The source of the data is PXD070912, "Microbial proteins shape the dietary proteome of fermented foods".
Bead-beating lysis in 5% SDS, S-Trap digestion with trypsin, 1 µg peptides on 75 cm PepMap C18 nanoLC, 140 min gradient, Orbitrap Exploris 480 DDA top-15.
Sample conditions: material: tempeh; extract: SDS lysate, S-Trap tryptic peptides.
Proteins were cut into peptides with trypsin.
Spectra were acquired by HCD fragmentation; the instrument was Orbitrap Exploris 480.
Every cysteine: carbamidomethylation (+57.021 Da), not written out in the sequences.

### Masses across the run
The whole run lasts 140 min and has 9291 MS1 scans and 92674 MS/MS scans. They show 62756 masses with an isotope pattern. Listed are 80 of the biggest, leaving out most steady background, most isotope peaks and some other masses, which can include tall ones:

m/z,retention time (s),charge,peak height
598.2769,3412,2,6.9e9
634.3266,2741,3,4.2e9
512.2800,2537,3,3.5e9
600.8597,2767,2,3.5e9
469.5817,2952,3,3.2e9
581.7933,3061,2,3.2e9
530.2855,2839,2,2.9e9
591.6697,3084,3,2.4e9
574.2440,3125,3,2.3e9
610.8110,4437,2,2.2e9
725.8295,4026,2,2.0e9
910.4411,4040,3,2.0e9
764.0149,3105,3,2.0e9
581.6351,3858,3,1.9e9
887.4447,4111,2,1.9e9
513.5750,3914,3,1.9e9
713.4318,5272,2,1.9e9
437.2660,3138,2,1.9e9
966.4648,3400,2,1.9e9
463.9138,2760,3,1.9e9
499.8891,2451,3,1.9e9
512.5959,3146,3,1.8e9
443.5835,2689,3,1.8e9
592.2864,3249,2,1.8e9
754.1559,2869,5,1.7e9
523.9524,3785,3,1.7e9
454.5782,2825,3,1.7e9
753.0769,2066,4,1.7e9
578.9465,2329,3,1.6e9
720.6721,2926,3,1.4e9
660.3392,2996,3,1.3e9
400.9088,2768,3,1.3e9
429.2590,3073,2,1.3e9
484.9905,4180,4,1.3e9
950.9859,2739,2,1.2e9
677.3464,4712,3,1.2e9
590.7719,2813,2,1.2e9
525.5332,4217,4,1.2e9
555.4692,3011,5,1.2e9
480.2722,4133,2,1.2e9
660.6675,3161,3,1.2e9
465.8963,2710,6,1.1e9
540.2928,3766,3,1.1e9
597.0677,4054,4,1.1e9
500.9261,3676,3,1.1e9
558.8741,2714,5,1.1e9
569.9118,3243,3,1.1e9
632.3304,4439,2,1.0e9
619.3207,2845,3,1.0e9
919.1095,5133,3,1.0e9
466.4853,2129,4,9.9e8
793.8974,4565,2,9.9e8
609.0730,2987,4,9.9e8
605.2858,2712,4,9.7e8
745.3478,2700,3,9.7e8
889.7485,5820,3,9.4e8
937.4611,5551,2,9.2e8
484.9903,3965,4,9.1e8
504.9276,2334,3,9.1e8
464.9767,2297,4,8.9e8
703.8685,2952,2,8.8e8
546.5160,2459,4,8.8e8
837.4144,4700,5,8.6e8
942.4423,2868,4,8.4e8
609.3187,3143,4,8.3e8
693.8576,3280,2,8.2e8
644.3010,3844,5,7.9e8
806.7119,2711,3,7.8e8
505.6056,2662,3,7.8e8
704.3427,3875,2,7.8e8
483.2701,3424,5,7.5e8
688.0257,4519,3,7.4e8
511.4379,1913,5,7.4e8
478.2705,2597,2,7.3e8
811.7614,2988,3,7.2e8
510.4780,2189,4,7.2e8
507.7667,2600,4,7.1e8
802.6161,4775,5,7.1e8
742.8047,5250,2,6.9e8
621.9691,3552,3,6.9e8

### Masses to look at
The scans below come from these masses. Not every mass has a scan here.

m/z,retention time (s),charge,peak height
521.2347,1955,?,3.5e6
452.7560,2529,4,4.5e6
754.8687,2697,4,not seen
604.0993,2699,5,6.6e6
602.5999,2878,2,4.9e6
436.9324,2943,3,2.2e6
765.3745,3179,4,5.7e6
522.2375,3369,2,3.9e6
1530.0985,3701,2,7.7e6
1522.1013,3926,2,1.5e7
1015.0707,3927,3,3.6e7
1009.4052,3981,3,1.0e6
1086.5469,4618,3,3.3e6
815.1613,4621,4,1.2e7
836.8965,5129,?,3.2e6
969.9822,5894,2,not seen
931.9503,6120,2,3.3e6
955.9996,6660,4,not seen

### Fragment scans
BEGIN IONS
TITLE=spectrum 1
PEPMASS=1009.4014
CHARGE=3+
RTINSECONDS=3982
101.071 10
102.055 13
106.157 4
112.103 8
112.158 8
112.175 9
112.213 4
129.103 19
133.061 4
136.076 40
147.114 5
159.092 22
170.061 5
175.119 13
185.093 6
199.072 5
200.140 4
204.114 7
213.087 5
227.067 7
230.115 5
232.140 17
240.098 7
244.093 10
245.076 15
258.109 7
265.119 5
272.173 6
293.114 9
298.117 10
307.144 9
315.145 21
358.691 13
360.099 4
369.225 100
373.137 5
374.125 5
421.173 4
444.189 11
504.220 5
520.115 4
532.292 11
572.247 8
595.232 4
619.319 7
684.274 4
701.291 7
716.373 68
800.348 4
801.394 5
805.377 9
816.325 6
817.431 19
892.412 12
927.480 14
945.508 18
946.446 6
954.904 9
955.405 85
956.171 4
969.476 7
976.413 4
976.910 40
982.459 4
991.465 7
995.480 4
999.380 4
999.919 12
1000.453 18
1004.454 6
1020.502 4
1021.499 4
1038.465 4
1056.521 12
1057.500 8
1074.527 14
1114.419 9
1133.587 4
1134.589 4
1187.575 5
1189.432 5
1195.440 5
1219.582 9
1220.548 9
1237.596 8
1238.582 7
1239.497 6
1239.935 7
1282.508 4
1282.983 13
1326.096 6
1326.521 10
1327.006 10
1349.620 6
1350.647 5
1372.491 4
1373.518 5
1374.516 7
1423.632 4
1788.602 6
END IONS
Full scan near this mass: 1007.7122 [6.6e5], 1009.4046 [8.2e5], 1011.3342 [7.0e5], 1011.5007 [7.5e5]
Peak labels: -
Candidate: no reliable match

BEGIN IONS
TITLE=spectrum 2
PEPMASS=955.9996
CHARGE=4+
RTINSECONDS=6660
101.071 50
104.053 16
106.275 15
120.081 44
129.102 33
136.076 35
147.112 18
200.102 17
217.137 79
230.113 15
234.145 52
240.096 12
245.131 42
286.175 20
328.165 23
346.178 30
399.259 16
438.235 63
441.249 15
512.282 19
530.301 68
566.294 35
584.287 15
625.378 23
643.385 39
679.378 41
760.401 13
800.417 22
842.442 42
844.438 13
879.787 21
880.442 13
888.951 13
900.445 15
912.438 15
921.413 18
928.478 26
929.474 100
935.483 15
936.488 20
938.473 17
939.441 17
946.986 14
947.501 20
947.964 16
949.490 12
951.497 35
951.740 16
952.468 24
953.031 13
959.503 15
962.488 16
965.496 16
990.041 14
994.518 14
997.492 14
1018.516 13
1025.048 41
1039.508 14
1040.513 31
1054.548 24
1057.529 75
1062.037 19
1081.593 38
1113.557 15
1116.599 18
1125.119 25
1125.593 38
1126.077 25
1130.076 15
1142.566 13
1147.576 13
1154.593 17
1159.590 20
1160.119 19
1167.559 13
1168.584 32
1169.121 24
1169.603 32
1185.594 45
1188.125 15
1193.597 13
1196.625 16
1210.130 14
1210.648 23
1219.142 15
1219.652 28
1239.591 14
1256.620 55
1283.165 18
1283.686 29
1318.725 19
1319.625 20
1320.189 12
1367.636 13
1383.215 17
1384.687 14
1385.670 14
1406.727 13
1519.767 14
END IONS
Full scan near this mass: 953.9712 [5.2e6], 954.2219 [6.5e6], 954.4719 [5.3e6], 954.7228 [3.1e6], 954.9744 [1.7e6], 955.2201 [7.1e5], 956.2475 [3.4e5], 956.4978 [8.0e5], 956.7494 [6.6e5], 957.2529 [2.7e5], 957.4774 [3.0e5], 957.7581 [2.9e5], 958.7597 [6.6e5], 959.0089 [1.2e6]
Peak labels:
y1 +K 147.11
y2 +S 234.15
y4 +GF 438.24
y5 +Q 566.29
y6 +L 679.38
y7 +Y 842.44
y8 +S 929.47
y9 +Q 1057.53
y10 +Q 1185.59
y11 +A 1256.62
y12 +Q 1384.69
b2 +MI 245.13
b3 +T 346.18
b5 +LA 530.30
b6 +I 643.39
b18++ 1025.05
b19++ +L 1081.59
b20++ +S 1125.12
b22++ +ST 1219.14
b23++ +Q 1283.17
b31+++ 1147.58
b32+++ +F 1196.63
y1-H2O 129.10
y8-NH3 912.44
y9-H2O 1039.51
y9-NH3 1040.51
y10-H2O++ 584.29
y11-NH3 1239.59
b3-H2O 328.17
b4-H2O 441.25
b5-H2O 512.28
b6-H2O 625.38
b20-NH3++ 1116.60
b21-NH3++ 1160.12
b22-H2O++ 1210.13
b22-NH3++ 1210.65
a2 217.14
precursor-H2O++++ 951.50
precursor-NH3++++ 951.74
int. QA 200.10
int. TQ 230.11
int. TLA 286.18
int. ITLA 399.26
Imm-Q 101.07
Imm-M 104.05
Imm-F 120.08
Imm-Y 136.08
b22++ isotope 1219.65
Candidate: MITLAIPVNKPGRFESFFLSSTQAQQSYLQGFSK (very high, 99%)

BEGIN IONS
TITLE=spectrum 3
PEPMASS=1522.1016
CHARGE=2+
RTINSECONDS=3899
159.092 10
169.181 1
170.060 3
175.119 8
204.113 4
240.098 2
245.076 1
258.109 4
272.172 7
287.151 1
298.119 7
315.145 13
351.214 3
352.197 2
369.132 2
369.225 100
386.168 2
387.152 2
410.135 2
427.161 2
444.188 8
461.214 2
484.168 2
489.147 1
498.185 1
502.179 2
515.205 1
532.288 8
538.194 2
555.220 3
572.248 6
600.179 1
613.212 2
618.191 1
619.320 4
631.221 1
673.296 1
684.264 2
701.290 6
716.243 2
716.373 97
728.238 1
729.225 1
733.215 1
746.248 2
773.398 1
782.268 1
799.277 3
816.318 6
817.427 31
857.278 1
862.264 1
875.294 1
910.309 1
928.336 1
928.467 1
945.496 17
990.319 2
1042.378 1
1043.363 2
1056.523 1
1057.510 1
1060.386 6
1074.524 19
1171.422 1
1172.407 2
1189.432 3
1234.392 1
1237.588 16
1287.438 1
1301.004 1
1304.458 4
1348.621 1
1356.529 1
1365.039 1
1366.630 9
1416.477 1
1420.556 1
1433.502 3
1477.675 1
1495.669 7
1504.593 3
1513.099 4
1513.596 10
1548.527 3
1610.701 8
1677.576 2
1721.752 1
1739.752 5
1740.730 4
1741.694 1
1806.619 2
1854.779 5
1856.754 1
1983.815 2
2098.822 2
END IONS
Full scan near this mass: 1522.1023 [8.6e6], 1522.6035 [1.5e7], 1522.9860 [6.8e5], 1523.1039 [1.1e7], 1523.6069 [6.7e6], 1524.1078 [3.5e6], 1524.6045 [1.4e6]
Peak labels:
y1 +R 175.12
y2 +P 272.17
y3 +P 369.23
y4 +Y 532.29
y5 +S 619.32
y6 +P 716.37
y7 +T 817.43
y9 +EQ 1074.52
y10 +Y 1237.59
y11 +E 1366.63
y12 +E 1495.67
y13 +D 1610.70
y14 +E 1739.75
y15 +D 1854.78
y16 +E 1983.82
y22++ 1365.04
b2 +WQ 315.15
b3 +E 444.19
b4 +Q 572.25
b5 +E 701.29
b6 +D 816.32
b8 +ED 1060.39
b9 +E 1189.43
b10 +D 1304.46
b11 +E 1433.50
b12 +D 1548.53
b13 +E 1677.58
b14 +E 1806.62
y3-H2O 351.21
y3-NH3 352.20
y9-H2O 1056.52
y11-H2O 1348.62
y12-H2O 1477.68
y22-NH3++ 1356.53
y23-NH3++ 1420.56
b2-NH3 298.12
b3-NH3 427.16
b4-NH3 555.22
b5-NH3 684.26
b7-NH3 928.34
b8-H2O 1042.38
b8-NH3 1043.36
b9-H2O 1171.42
b9-NH3 1172.41
b10-NH3 1287.44
b11-NH3 1416.48
a2 287.15
a5 673.30
precursor-H2O++ 1513.10
precursor-NH3++ 1513.60
int. QE-H2O 240.10
int. ED 245.08
int. QE 258.11
int. QEQ 386.17
int. EQE 387.15
int. EDED 489.15
int. EQED 502.18
Imm-W 159.09
Candidate: WQEQEDEDEDEDEEYEQTPSYPPR (very high, 99%)

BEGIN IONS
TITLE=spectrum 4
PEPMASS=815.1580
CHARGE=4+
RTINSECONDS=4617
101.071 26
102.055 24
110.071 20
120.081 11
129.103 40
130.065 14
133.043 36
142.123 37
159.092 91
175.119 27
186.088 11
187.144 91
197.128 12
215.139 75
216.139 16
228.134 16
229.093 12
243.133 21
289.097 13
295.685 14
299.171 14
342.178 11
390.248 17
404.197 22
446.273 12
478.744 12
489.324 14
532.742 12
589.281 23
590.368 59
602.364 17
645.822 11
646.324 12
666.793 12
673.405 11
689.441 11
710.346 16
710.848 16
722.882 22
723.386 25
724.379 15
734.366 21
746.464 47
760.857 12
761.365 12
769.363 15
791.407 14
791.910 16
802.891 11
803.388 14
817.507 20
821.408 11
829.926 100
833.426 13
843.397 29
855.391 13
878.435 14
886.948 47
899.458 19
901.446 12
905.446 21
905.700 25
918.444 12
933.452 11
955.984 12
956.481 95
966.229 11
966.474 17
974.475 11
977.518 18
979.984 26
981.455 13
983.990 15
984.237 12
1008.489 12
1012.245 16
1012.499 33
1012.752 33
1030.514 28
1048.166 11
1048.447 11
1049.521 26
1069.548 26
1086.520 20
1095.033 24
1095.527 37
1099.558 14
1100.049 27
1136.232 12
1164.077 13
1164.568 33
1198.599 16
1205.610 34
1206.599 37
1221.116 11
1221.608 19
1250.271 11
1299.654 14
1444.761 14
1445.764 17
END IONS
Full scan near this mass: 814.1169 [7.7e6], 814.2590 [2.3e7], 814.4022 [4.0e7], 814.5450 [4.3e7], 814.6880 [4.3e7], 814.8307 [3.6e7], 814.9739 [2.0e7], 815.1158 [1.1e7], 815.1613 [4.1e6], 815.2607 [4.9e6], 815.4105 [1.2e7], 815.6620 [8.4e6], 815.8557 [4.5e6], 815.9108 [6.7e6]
Peak labels:
y1 +R 175.12
y4 +ALS 446.27
y6 +GV 602.36
y7 +A 673.41
y8 +C 833.43
y11 +PFQ 1205.61
y13++ +NK 724.38
y15++ +PN 829.93
y16++ +N 886.95
y17++ +W 979.98
y18++ +T 1030.51
y19++ +E 1095.03
b8 843.40
b9 +L 956.48
b9++ 478.74
b11 +IE 1198.60
b12 +T 1299.65
y15-NH3++ 821.41
y16-NH3++ 878.44
y19-NH3++ 1086.52
b13-H2O++ 734.37
int. GGL 228.13
int. CAG 289.10
int. AGVA 299.17
Imm-Q 101.07
Imm-E 102.06
Imm-F 120.08
Imm-C(cam) 133.04
Imm-W 159.09
y19++ isotope 1095.53
Candidate: NRIESEGGLIETWNPNNKPFQCAGVALSR (very high, 98%)

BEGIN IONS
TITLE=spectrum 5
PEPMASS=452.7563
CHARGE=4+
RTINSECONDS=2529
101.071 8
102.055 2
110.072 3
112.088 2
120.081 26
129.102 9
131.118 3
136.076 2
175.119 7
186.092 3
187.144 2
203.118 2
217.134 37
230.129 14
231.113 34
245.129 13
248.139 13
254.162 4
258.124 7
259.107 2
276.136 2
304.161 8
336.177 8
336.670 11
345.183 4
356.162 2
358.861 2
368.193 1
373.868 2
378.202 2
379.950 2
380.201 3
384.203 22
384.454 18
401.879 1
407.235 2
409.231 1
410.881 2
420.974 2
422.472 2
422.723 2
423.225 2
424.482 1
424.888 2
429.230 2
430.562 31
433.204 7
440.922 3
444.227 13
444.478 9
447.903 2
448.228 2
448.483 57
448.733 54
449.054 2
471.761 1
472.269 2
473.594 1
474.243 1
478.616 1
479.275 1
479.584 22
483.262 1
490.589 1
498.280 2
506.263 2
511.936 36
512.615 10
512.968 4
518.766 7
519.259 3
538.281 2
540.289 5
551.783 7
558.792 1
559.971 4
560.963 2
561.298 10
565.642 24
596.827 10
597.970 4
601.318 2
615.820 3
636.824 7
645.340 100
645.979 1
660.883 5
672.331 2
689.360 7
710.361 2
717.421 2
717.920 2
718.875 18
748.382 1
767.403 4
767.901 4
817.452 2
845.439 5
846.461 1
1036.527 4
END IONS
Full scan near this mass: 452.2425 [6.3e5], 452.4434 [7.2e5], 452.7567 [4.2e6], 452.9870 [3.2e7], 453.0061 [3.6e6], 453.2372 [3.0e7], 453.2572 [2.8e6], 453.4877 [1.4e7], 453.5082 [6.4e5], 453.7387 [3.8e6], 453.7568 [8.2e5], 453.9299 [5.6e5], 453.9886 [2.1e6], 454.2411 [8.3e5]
Peak labels:
y1 +R 175.12
b4 433.20
b5 +K 561.30
b6 +Q 689.36
b6++ 345.18
b7 +K 817.45
b7++ 409.23
b10++ +VFE 596.83
b12++ +LK 717.42
b12+++ 478.62
b2-H2O 259.11
b6-NH3 672.33
b6-H2O++ 336.18
b6-NH3++ 336.67
a1 102.06
Imm-Q 101.07
Imm-R-NH3 112.09
Imm-F 120.08
b12++ isotope 717.92
Candidate: EFVGKQKVFELKEAR (high, 90%)

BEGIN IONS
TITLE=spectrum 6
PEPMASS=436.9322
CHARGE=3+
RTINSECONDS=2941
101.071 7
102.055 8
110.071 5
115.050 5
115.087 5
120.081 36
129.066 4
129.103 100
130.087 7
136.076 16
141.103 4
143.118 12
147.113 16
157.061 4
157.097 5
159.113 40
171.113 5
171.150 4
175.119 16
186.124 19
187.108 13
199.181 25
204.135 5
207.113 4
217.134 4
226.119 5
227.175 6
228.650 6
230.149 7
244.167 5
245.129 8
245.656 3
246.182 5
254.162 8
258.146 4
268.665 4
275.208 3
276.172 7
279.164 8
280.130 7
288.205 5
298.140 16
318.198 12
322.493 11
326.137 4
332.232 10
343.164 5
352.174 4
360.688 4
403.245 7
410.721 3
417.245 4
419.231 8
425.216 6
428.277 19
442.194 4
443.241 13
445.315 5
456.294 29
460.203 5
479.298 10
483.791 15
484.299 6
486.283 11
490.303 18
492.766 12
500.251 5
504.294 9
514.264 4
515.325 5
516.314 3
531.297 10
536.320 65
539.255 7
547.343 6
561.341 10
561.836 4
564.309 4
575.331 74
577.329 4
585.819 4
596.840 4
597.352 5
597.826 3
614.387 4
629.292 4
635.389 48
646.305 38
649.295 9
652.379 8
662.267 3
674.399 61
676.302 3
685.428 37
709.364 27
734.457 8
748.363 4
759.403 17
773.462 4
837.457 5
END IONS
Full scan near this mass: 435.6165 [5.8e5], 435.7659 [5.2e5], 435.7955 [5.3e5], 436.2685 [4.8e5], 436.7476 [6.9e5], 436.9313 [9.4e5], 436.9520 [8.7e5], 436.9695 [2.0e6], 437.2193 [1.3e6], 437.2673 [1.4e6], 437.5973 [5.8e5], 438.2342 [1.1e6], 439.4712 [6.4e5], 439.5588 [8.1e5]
Peak labels:
y1 +K 147.11
y2 +K 275.21
y3 +G 332.23
y4 +F 479.30
y5 +G 536.32
y5++ 268.67
y6 +V 635.39
y6++ 318.20
y7 +V 734.46
b3 +RFV 403.25
b4 +T 504.29
b5 +A 575.33
b6 +V 674.40
b7 +V 773.46
y1-H2O 129.10
y1-NH3 130.09
b4-H2O 486.28
b5-H2O++ 279.16
int. FVTA 419.23
Imm-F 120.08
Candidate: RFVTAVVGFGKK (very high, 99%)
Probable co-eluting peptide: AYKDGNVAPFVK, charge 3, m/z 436.90; its peaks: y2 246.18, y4 490.30, y5 561.34, b6 649.30, b7 748.36

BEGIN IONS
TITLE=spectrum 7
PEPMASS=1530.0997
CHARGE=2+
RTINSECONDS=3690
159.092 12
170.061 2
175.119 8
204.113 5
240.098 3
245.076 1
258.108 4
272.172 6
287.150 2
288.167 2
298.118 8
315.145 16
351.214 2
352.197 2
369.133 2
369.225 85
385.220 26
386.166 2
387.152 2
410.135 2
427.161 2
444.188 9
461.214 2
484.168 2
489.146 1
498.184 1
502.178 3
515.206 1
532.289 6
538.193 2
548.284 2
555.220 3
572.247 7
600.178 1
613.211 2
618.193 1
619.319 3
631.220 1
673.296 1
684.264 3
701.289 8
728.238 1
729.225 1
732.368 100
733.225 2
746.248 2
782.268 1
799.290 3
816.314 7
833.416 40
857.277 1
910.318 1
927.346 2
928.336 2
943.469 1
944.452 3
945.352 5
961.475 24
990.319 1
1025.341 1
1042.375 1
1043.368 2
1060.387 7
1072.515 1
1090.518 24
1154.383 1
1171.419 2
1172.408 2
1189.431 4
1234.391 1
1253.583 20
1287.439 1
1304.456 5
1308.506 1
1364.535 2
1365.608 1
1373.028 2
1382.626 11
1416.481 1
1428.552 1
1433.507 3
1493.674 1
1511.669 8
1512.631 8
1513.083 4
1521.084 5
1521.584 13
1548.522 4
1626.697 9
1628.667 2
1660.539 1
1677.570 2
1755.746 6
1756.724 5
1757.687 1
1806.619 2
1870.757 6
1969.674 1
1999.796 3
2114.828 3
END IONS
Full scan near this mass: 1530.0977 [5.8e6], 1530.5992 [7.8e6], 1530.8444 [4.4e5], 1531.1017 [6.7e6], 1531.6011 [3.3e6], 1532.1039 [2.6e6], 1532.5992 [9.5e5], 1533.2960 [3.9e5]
Against scan 3, the neutral mass is about 16.00 Da heavier. Recurring here: scan 3's b12, b13, b14, y1, y2, y3, y4 and y5. Shifted by that mass: scan 3's y6 to 732.37, y7 to 833.42, y9 to 1090.52, y10 to 1253.58, y11 to 1382.63.
Peak labels:
y1 +R 175.12
y2 +P 272.17
y3 +P 369.23
y4 +Y 532.29
y5 +S 619.32
y6 +P[+15.9949] 732.37
y7 +T 833.42
y8 +Q 961.48
y9 +E 1090.52
y10 +Y 1253.58
y11 +E 1382.63
y12 +E 1511.67
y13 +D 1626.70
y14 +E 1755.75
y15 +D 1870.76
y16 +E 1999.80
y17 +D 2114.83
y21++ 1308.51
y22++ +E 1373.03
b2 +WQ 315.15
b3 +E 444.19
b4 +Q 572.25
b5 +E 701.29
b6 +D 816.31
b7 +E 945.35
b8 +D 1060.39
b9 +E 1189.43
b10 +D 1304.46
b11 +E 1433.51
b12 +D 1548.52
b13 +E 1677.57
b14 +E 1806.62
b15 +Y 1969.67
y3-H2O 351.21
y3-NH3 352.20
y8-H2O 943.47
y8-NH3 944.45
y9-H2O 1072.52
y11-NH3 1365.61
y23-NH3++ 1428.55
b2-NH3 298.12
b3-NH3 427.16
b4-NH3 555.22
b5-NH3 684.26
b6-NH3 799.29
b7-H2O 927.35
b7-NH3 928.34
b8-H2O 1042.38
b8-NH3 1043.37
b9-H2O 1171.42
b9-NH3 1172.41
b10-NH3 1287.44
b11-NH3 1416.48
b13-NH3 1660.54
a2 287.15
a5 673.30
precursor-H2O++ 1521.08
precursor-NH3++ 1521.58
int. QE-H2O 240.10
int. ED 245.08
int. QE 258.11
int. QEQ 386.17
int. EQE 387.15
int. EDED 489.15
int. EQED 502.18
int. QEQE 515.21
Imm-W 159.09
Candidate: WQEQEDEDEDEDEEYEQTP[+15.9949]SYPPR (moderate, 75%)

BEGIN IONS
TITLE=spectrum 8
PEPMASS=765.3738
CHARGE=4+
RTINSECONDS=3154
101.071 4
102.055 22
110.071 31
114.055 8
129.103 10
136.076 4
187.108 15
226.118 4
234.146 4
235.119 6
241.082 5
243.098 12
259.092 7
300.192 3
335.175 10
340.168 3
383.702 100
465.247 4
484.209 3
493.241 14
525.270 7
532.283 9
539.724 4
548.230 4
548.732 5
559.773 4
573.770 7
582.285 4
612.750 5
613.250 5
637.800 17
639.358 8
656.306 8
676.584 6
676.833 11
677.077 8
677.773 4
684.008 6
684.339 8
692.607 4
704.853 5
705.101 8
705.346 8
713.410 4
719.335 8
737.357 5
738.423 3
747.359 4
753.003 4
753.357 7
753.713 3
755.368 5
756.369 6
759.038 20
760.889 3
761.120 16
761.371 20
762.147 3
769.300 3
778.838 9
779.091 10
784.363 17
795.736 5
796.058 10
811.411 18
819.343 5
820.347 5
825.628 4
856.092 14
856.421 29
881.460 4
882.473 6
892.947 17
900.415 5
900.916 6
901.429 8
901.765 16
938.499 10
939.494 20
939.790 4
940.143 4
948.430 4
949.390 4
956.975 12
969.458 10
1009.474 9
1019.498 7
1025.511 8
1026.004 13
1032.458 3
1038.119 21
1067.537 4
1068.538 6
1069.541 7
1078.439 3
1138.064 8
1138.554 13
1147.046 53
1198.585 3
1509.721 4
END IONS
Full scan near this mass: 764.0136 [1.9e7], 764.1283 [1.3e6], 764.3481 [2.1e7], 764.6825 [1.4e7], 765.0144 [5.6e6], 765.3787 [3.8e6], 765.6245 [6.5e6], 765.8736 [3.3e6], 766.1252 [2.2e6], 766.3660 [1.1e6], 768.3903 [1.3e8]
Peak labels:
y4 532.28
y5++ +H 335.18
y6++ +P 383.70
y13++ 811.41
y14++ +Y 892.95
y15++ +Q 956.98
y16++ +H 1025.51
y16+++ 684.01
y18++ +PQ 1138.06
y18+++ 759.04
y20+++ +YQ 856.09
y21+++ +H 901.77
y21++++ 676.58
y22++++ +L 704.85
b1 +[+42.0106]-A 114.06
b2 +E 243.10
b4 +LH 493.24
b5 +Y 656.31
b6 +Q 784.36
b8 +PQ 1009.47
b9++ +H 573.77
b10++ +Q 637.80
b11++ +Y 719.34
b18++ 1147.05
a4 465.25
a6 756.37
precursor-NH3++++ 761.12
int. QP 226.12
int. PH 235.12
Imm-Q 101.07
Imm-E 102.06
Imm-H 110.07
Imm-Y 136.08
y21++++ isotope 676.83
y16+++ isotope 684.34
y22++++ isotope 705.10
y22++++ 2nd isotope 705.35
precursor-NH3++++ isotope 761.37
y20+++ isotope 856.42
Candidate: [+42.0106]-AELHYQPQHQYPLRYPNDPHQQTR (very high, 99%)

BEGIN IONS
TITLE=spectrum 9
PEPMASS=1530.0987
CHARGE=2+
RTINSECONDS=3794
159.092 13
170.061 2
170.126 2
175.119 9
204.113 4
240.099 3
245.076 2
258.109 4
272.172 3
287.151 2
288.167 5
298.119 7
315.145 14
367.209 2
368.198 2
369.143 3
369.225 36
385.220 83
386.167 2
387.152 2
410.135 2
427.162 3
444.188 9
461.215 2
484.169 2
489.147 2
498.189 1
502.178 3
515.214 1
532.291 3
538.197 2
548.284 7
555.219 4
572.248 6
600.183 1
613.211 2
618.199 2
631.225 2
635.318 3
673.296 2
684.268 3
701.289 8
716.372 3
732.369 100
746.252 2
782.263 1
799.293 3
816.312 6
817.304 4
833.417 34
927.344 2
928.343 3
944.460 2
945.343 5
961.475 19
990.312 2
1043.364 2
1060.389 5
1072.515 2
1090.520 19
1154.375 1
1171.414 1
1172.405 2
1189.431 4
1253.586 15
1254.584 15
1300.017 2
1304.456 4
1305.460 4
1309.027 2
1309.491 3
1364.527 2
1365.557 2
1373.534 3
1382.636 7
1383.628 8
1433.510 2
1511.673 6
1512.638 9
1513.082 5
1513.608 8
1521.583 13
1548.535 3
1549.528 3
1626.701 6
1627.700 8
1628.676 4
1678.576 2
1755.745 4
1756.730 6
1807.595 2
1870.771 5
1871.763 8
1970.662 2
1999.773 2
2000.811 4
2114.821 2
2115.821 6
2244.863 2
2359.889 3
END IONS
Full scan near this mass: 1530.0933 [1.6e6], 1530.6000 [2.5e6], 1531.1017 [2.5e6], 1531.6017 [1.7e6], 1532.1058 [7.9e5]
Peak labels:
y1 +R 175.12
y2 +P[+15.9949] 288.17
y3 +P 385.22
y4 +Y 548.28
y5 +S 635.32
y6 +P 732.37
y7 +T 833.42
y8 +Q 961.48
y9 +E 1090.52
y10 +Y 1253.59
y11 +E 1382.64
y12 +E 1511.67
y13 +D 1626.70
y14 +E 1755.75
y15 +D 1870.77
y17 +DE 2114.82
b2 +WQ 315.15
b3 +E 444.19
b4 +Q 572.25
b5 +E 701.29
b6 +D 816.31
b8 +ED 1060.39
b9 +E 1189.43
b10 +D 1304.46
b11 +E 1433.51
b12 +D 1548.54
y3-H2O 367.21
y3-NH3 368.20
y8-NH3 944.46
y9-H2O 1072.52
y22-NH3++ 1364.53
b2-NH3 298.12
b3-NH3 427.16
b4-NH3 555.22
b5-NH3 684.27
b6-NH3 799.29
b7-H2O 927.34
b7-NH3 928.34
b8-NH3 1043.36
b9-H2O 1171.41
b9-NH3 1172.41
a2 287.15
a5 673.30
precursor-NH3++ 1521.58
int. QE-H2O 240.10
int. ED 245.08
int. QE 258.11
int. EQE-H2O 369.14
int. QEQ 386.17
int. EQE 387.15
int. EDED 489.15
int. EQED 502.18
int. QEQE 515.21
Imm-W 159.09
y10 isotope 1254.58
b10 isotope 1305.46
y11 isotope 1383.63
b12 isotope 1549.53
y13 isotope 1627.70
y15 isotope 1871.76
Candidate: WQEQEDEDEDEDEEYEQTPSYPP[+15.9949]R (low, 45%); WQEQEDEDEDEDEEYEQTPSYP[+15.9949]PR (very low, 30%)

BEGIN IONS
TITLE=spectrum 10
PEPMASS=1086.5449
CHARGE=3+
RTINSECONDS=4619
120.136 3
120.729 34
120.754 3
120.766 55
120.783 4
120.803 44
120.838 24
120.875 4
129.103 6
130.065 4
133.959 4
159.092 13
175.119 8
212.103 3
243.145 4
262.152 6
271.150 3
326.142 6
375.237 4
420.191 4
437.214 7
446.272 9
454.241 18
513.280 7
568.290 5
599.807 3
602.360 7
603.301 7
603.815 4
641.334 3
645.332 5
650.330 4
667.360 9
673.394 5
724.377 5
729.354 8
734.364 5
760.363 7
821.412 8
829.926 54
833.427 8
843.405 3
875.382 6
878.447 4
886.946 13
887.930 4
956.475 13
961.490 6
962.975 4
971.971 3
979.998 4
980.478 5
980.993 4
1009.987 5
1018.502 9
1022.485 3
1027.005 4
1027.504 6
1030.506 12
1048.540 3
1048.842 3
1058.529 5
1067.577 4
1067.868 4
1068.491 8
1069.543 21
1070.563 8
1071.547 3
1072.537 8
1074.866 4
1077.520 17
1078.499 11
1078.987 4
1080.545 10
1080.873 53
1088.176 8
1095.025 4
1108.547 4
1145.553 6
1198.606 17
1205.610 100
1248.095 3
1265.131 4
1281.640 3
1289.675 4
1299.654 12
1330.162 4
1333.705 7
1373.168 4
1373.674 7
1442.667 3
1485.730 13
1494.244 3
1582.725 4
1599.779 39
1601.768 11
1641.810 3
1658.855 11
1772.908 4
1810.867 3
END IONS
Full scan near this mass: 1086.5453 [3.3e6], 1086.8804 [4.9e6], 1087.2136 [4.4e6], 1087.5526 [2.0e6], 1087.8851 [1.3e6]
Same neutral mass as scan 4, at another charge and at about the same time. The peaks in common include scan 4's y8, y11, y13++, y15++, y16++, y17++, y18++ and y19++.
Peak labels:
y1 +R 175.12
y2 +S 262.15
y3 +L 375.24
y4 +A 446.27
y6 +GV 602.36
y7 +A 673.39
y8 +C 833.43
y9 +Q 961.49
y10 +F 1108.55
y11 +P 1205.61
y11++ 603.30
y12 +K 1333.71
y12++ 667.36
y13++ +N 724.38
y15 +PN 1658.86
y15++ 829.93
y16 +N 1772.91
y16++ 886.95
y17++ +W 980.00
y18++ +T 1030.51
y19++ +E 1095.03
y23++ 1265.13
y25++ +SE 1373.17
y27++ +IE 1494.24
b2 +NR 271.15
b4 +IE 513.28
b6 +SE 729.35
b8 +GG 843.41
b9 +L 956.48
b10 +I 1069.54
b11 +E 1198.61
b11++ 599.81
b12 +T 1299.65
b12++ 650.33
b13 +W 1485.73
b14 +N 1599.78
b16 +PN 1810.87
b17++ +N 962.98
b18++ +K 1027.01
y15-NH3 1641.81
y15-NH3++ 821.41
y16-NH3++ 878.45
b12-H2O 1281.64
b12-H2O++ 641.33
b13-H2O++ 734.36
b14-NH3 1582.73
b18-NH3++ 1018.50
precursor-H2O+++ 1080.55
precursor-NH3+++ 1080.87
int. NP 212.10
int. NK 243.15
int. PNNK 454.24
Imm-W 159.09
b18++ isotope 1027.50
y25++ isotope 1373.67
Candidate: NRIESEGGLIETWNPNNKPFQCAGVALSR (very high, 99%)

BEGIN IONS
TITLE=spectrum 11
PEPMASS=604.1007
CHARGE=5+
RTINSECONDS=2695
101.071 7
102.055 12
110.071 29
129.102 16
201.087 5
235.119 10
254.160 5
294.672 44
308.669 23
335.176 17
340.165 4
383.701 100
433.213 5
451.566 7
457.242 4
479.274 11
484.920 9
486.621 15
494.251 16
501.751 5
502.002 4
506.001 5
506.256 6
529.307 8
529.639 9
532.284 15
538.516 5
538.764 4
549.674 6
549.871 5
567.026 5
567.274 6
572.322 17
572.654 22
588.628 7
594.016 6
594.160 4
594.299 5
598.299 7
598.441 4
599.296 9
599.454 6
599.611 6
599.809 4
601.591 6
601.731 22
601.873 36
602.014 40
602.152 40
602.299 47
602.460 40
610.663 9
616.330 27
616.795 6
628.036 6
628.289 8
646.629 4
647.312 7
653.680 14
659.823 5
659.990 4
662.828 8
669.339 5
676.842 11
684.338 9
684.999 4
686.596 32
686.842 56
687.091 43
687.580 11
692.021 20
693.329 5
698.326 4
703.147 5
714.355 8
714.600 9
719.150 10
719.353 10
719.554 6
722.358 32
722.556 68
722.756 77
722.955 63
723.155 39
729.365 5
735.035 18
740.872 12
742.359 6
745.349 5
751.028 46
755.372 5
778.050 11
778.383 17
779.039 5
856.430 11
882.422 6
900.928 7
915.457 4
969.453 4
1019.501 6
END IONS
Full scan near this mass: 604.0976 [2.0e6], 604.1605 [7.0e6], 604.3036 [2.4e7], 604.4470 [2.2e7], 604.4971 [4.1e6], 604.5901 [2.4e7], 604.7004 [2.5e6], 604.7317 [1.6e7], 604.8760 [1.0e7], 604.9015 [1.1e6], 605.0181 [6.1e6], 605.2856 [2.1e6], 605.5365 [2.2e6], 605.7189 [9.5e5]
Against scan 8, the neutral mass is about 42.00 Da lighter. Recurring here: scan 8's y4, y5++ and y6++. Shifted by that mass, divided by the ion's charge: scan 8's b6 to 742.36, b10++ to 616.80, b11++ to 698.33.
Peak labels:
y4 532.28
y5 +H 669.34
y5++ 335.18
y6++ +P 383.70
y10++ 628.29
b2 +AE 201.09
b6 742.36
b10++ 616.80
b11++ +Y 698.33
b18+++ 751.03
a6 714.36
Imm-Q 101.07
Imm-E 102.06
Imm-H 110.07
Candidate: AELHYQPQHQYPLRYPNDPHQQTR (high, 90%)

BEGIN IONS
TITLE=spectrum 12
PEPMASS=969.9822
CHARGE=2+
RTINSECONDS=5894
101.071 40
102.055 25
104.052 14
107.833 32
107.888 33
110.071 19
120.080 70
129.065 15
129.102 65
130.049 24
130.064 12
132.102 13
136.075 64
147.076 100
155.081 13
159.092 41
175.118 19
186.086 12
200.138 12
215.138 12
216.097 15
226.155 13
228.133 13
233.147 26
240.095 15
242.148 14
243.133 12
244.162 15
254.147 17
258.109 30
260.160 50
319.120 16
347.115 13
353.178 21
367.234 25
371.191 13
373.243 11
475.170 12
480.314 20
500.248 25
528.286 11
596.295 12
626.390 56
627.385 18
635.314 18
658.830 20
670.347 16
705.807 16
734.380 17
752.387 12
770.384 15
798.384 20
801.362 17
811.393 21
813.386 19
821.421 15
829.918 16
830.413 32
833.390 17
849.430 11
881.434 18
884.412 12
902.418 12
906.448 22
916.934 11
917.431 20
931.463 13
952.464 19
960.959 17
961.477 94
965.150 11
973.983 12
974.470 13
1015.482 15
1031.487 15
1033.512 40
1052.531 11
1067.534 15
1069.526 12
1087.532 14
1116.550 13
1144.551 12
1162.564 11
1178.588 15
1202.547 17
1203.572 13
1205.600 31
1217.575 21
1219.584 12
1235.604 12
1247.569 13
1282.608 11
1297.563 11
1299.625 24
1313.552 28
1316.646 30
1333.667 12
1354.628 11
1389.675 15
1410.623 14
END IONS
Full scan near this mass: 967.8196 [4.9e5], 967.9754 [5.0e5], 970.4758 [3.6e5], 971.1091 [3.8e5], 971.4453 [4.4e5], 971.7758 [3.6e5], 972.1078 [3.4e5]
Peak labels:
y1 +Q 147.08
y2 +I 260.16
y3 +L 373.24
y6 +PGV 626.39
b2 +EQ 258.11
b3 +I 371.19
b11 1313.55
b12 +P 1410.62
y1-H2O 129.07
y1-NH3 130.05
y2-H2O 242.15
y2-NH3 243.13
y10-H2O 1052.53
y12-H2O 1316.65
b2-H2O 240.10
b3-H2O 353.18
b4-H2O 500.25
a1 102.06
precursor-H2O++ 960.96
precursor-NH3++ 961.48
int. PGV 254.15
int. PGVL 367.23
int. PGVLI 480.31
Imm-Q 101.07
Imm-F 120.08
Imm-Y 136.08
Candidate: EQIFSTYSDNQPGVLIQ (high, 90%)

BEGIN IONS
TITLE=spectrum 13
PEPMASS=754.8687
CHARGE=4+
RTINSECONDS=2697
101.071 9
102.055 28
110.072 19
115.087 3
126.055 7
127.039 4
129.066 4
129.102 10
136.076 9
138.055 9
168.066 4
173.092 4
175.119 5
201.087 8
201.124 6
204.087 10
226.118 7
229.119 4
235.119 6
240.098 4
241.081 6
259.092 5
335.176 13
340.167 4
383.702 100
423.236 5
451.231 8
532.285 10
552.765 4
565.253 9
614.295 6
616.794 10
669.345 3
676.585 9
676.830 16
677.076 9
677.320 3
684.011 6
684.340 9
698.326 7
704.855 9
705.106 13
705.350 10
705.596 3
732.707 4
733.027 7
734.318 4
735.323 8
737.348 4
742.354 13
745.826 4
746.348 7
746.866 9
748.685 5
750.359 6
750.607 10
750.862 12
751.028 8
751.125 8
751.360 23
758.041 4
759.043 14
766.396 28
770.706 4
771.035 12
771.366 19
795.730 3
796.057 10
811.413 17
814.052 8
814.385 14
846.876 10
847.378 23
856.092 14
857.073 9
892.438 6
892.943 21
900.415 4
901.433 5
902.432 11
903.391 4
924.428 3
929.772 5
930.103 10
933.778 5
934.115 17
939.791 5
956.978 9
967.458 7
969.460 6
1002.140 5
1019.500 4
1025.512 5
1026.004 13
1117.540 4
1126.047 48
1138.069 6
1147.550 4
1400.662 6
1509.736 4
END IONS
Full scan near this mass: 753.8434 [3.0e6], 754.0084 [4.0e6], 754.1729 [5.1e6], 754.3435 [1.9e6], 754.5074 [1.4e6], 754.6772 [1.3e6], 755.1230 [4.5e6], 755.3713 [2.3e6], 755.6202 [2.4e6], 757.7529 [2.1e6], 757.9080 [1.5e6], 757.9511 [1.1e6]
The same neutral mass as scan 11, at another charge and at about the same time. Recurring here: that scan's b6, b10++, b11++, b18+++, y4, y5, y5++ and y6++.
Peak labels:
y1 +R 175.12
y4 +QQT 532.29
y5 +H 669.35
y5++ 335.18
y6 +P 766.40
y6++ 383.70
y13++ 811.41
y14++ +Y 892.94
y15++ +Q 956.98
y16++ +H 1025.51
y16+++ 684.01
y18++ +PQ 1138.07
y18+++ 759.04
y20+++ +YQ 856.09
y22++++ +LH 704.86
b2 +AE 201.09
b4 +LH 451.23
b4++ 226.12
b5 +Y 614.30
b6 +Q 742.35
b8 +PQ 967.46
b9++ +H 552.77
b10++ +Q 616.79
b11++ +Y 698.33
b18++ 1126.05
b18+++ 751.03
b18-NH3++ 1117.54
a2 173.09
a4 423.24
precursor-H2O++++ 750.36
precursor-NH3++++ 750.61
int. PH 235.12
Imm-Q 101.07
Imm-E 102.06
Imm-H 110.07
Imm-Y 136.08
y16+++ isotope 684.34
y22++++ isotope 705.11
y22++++ 2nd isotope 705.35
y22++++ 3rd isotope 705.60
precursor-NH3++++ isotope 750.86
Candidate: AELHYQPQHQYPLRYPNDPHQQTR (very high, 99%)

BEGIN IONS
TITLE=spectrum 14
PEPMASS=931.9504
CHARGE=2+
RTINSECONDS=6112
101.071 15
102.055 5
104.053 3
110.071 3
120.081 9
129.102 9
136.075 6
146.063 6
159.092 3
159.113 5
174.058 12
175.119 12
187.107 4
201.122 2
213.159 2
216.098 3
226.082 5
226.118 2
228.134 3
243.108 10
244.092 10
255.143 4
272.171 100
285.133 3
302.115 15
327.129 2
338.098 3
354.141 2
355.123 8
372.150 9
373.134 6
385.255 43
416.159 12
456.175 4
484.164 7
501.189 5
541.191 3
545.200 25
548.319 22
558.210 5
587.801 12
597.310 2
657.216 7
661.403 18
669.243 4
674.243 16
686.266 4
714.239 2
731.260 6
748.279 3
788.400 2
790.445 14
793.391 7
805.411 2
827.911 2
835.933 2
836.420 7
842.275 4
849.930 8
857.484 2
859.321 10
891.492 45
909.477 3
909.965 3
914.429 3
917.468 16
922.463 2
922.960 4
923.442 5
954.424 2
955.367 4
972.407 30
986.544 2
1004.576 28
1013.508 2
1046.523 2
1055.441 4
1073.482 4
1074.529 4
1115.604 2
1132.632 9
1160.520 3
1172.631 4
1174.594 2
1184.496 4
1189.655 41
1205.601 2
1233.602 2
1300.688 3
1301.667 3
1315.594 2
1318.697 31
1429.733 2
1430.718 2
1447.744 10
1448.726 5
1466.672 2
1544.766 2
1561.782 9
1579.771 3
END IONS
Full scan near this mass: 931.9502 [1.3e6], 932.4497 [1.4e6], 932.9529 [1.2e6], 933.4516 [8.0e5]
Peak labels:
y1 +R 175.12
y2 +P 272.17
y3 +I 385.26
y4 +Y 548.32
y5 +L 661.40
y6 +E 790.45
y7 +T 891.49
y8 +I 1004.58
y9 +Q 1132.63
y10 +G 1189.66
y11 +E 1318.70
y12 +E 1447.74
y13 +N 1561.78
b1 +[+42.0106]-M 174.06
b2 +Q 302.12
b3 +N 416.16
b4 +E 545.20
b5 +E 674.24
b6 +G 731.26
b7 +Q 859.32
b8 +I 972.41
y2-NH3 255.14
y9-NH3 1115.60
y10-NH3 1172.63
y11-H2O 1300.69
y11-NH3 1301.67
y12-H2O 1429.73
y12-NH3 1430.72
y13-NH3 1544.77
y14-H2O++ 836.42
b5-NH3 657.22
b6-NH3 714.24
b9-H2O 1055.44
b10-H2O 1184.50
a1 146.06
precursor-NH3++ 923.44
int. NE-CO 216.10
int. NE-H2O 226.08
int. QN 243.11
int. NE 244.09
int. QNE-H2O 354.14
int. NEE-H2O 355.12
int. QNE 372.15
int. NEE 373.13
int. QNEE 501.19
Imm-Q 101.07
Imm-E 102.06
Imm-M 104.05
Imm-Y 136.08
Candidate: [+42.0106]-MQNEEGQITELYIPR (very high, 99%)

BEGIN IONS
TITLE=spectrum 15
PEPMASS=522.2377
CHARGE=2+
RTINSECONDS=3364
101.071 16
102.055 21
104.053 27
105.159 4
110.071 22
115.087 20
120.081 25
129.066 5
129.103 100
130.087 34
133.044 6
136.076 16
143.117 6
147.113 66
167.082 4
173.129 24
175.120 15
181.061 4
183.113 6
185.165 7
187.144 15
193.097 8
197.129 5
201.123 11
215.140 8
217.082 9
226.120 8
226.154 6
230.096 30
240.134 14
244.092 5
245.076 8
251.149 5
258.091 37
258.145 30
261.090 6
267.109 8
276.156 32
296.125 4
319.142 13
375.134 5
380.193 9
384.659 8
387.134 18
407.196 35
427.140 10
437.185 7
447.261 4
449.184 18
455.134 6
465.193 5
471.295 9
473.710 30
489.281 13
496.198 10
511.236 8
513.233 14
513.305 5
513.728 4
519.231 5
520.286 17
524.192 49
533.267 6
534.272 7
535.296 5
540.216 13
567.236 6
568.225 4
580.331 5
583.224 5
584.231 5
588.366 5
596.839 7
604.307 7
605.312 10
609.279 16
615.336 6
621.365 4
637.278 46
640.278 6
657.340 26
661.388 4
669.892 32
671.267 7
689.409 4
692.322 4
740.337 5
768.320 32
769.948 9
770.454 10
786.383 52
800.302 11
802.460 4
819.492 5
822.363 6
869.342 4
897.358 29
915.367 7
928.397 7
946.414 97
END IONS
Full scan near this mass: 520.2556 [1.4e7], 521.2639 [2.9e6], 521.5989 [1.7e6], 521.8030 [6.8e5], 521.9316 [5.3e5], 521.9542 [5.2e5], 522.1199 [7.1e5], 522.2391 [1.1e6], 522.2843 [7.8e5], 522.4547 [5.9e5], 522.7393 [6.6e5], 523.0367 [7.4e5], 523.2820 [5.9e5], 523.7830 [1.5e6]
Peak labels:
y1 +K 147.11
y2 +E 276.16
y3 +M 407.20
y4 +I 520.29
y5 +H 657.34
y6 +E 786.38
y7 +C 946.41
y7++ 473.71
b2 +PC 258.09
b3 +E 387.13
b4 +H 524.19
b5 +I 637.28
b5++ 319.14
b6 +M 768.32
b6++ 384.66
b7 +E 897.36
b7++ 449.18
y1-H2O 129.10
y1-NH3 130.09
y2-H2O 258.15
y7-H2O 928.40
y7-NH3++ 465.19
a2 230.10
a4 496.20
a5 609.28
precursor-H2O++ 513.23
precursor-NH3++ 513.73
int. HI 251.15
int. ME 261.09
int. EH 267.11
int. EHI 380.19
int. CEH 427.14
int. EHIM 511.24
Imm-E 102.06
Imm-M 104.05
Imm-H 110.07
Imm-C(cam) 133.04
Candidate: PCEHIMEK (very high, 99%)

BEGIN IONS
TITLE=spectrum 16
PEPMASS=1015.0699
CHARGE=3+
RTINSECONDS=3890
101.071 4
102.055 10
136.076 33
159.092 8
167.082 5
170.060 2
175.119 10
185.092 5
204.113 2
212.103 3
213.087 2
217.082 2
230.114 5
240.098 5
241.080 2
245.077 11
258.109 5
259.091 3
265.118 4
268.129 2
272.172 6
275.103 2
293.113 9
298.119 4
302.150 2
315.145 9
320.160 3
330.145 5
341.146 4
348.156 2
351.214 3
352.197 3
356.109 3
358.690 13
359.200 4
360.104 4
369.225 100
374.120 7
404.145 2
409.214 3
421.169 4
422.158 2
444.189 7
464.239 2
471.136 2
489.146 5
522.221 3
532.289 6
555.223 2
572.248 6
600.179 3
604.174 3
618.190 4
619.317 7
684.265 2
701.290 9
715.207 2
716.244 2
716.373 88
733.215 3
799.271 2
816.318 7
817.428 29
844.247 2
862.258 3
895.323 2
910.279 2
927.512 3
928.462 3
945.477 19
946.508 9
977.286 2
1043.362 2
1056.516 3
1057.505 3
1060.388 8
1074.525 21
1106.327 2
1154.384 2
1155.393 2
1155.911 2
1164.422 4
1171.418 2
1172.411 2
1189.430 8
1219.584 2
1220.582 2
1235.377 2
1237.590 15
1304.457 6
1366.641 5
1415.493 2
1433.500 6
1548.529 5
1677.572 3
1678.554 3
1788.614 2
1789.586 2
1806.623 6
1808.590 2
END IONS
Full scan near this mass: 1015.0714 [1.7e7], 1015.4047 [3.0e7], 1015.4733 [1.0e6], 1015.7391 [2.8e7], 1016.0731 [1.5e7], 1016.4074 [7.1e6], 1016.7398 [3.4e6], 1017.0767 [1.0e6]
The same neutral mass as scan 3, in a different charge state and at about the same time. The peaks in common include that scan's y3, y4, y5, y6, y7, y9, y10 and y11.
Peak labels:
y1 +R 175.12
y2 +P 272.17
y3 +P 369.23
y4 +Y 532.29
y5 +S 619.32
y6 +P 716.37
y6++ 358.69
y7 +T 817.43
y7++ 409.21
y8 +Q 945.48
y9 +E 1074.53
y10 +Y 1237.59
y11 +E 1366.64
b2 +WQ 315.15
b3 +E 444.19
b4 +Q 572.25
b5 +E 701.29
b6 +D 816.32
b8 +ED 1060.39
b9 +E 1189.43
b10 +D 1304.46
b11 +E 1433.50
b12 +D 1548.53
b13 +E 1677.57
b14 +E 1806.62
y3-H2O 351.21
y3-NH3 352.20
y8-NH3 928.46
y8-H2O++ 464.24
y9-H2O 1056.52
y9-NH3 1057.51
y10-H2O 1219.58
b2-NH3 298.12
b4-NH3 555.22
b5-NH3 684.27
b8-NH3 1043.36
b9-H2O 1171.42
b9-NH3 1172.41
b11-H2O 1415.49
b14-H2O 1788.61
b14-NH3 1789.59
int. PS-H2O 167.08
int. PS 185.09
int. QT-H2O 212.10
int. ED-CO 217.08
int. QT 230.11
int. QE-H2O 240.10
int. EE-H2O 241.08
int. ED 245.08
int. QE 258.11
int. EE 259.09
int. EY-CO 265.12
int. EY-H2O 275.10
int. EY 293.11
int. PSY-H2O 330.15
int. PSY 348.16
int. EDE-H2O 356.11
int. DED 360.10
int. EDE 374.12
int. EEY-H2O 404.15
int. EEY 422.16
int. EDED 489.15
int. YEQT 522.22
Imm-Q 101.07
Imm-E 102.06
Imm-Y 136.08
Imm-W 159.09
y10-H2O isotope 1220.58
Candidate: WQEQEDEDEDEDEEYEQTPSYPPR (very high, 99%)

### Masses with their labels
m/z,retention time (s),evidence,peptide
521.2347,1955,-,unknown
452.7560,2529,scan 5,EFVGKQKVFELKEAR
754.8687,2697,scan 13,AELHYQPQHQYPLRYPNDPHQQTR
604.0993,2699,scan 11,AELHYQPQHQYPLRYPNDPHQQTR
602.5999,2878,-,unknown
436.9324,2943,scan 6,RFVTAVVGFGKK
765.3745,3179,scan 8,[+42.0106]-AELHYQPQHQYPLRYPNDPHQQTR
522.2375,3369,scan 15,PCEHIMEK
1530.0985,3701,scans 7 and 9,WQEQEDEDEDEDEEYEQTP[+15.9949]SYPPR (uncertain)
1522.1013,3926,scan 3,WQEQEDEDEDEDEEYEQTPSYPPR
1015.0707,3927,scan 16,WQEQEDEDEDEDEEYEQTPSYPPR
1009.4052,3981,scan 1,unknown
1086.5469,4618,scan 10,NRIESEGGLIETWNPNNKPFQCAGVALSR
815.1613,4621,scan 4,NRIESEGGLIETWNPNNKPFQCAGVALSR
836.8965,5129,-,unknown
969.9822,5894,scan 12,EQIFSTYSDNQPGVLIQ
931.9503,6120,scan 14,[+42.0106]-MQNEEGQITELYIPR
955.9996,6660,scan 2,MITLAIPVNKPGRFESFFLSSTQAQQSYLQGFSK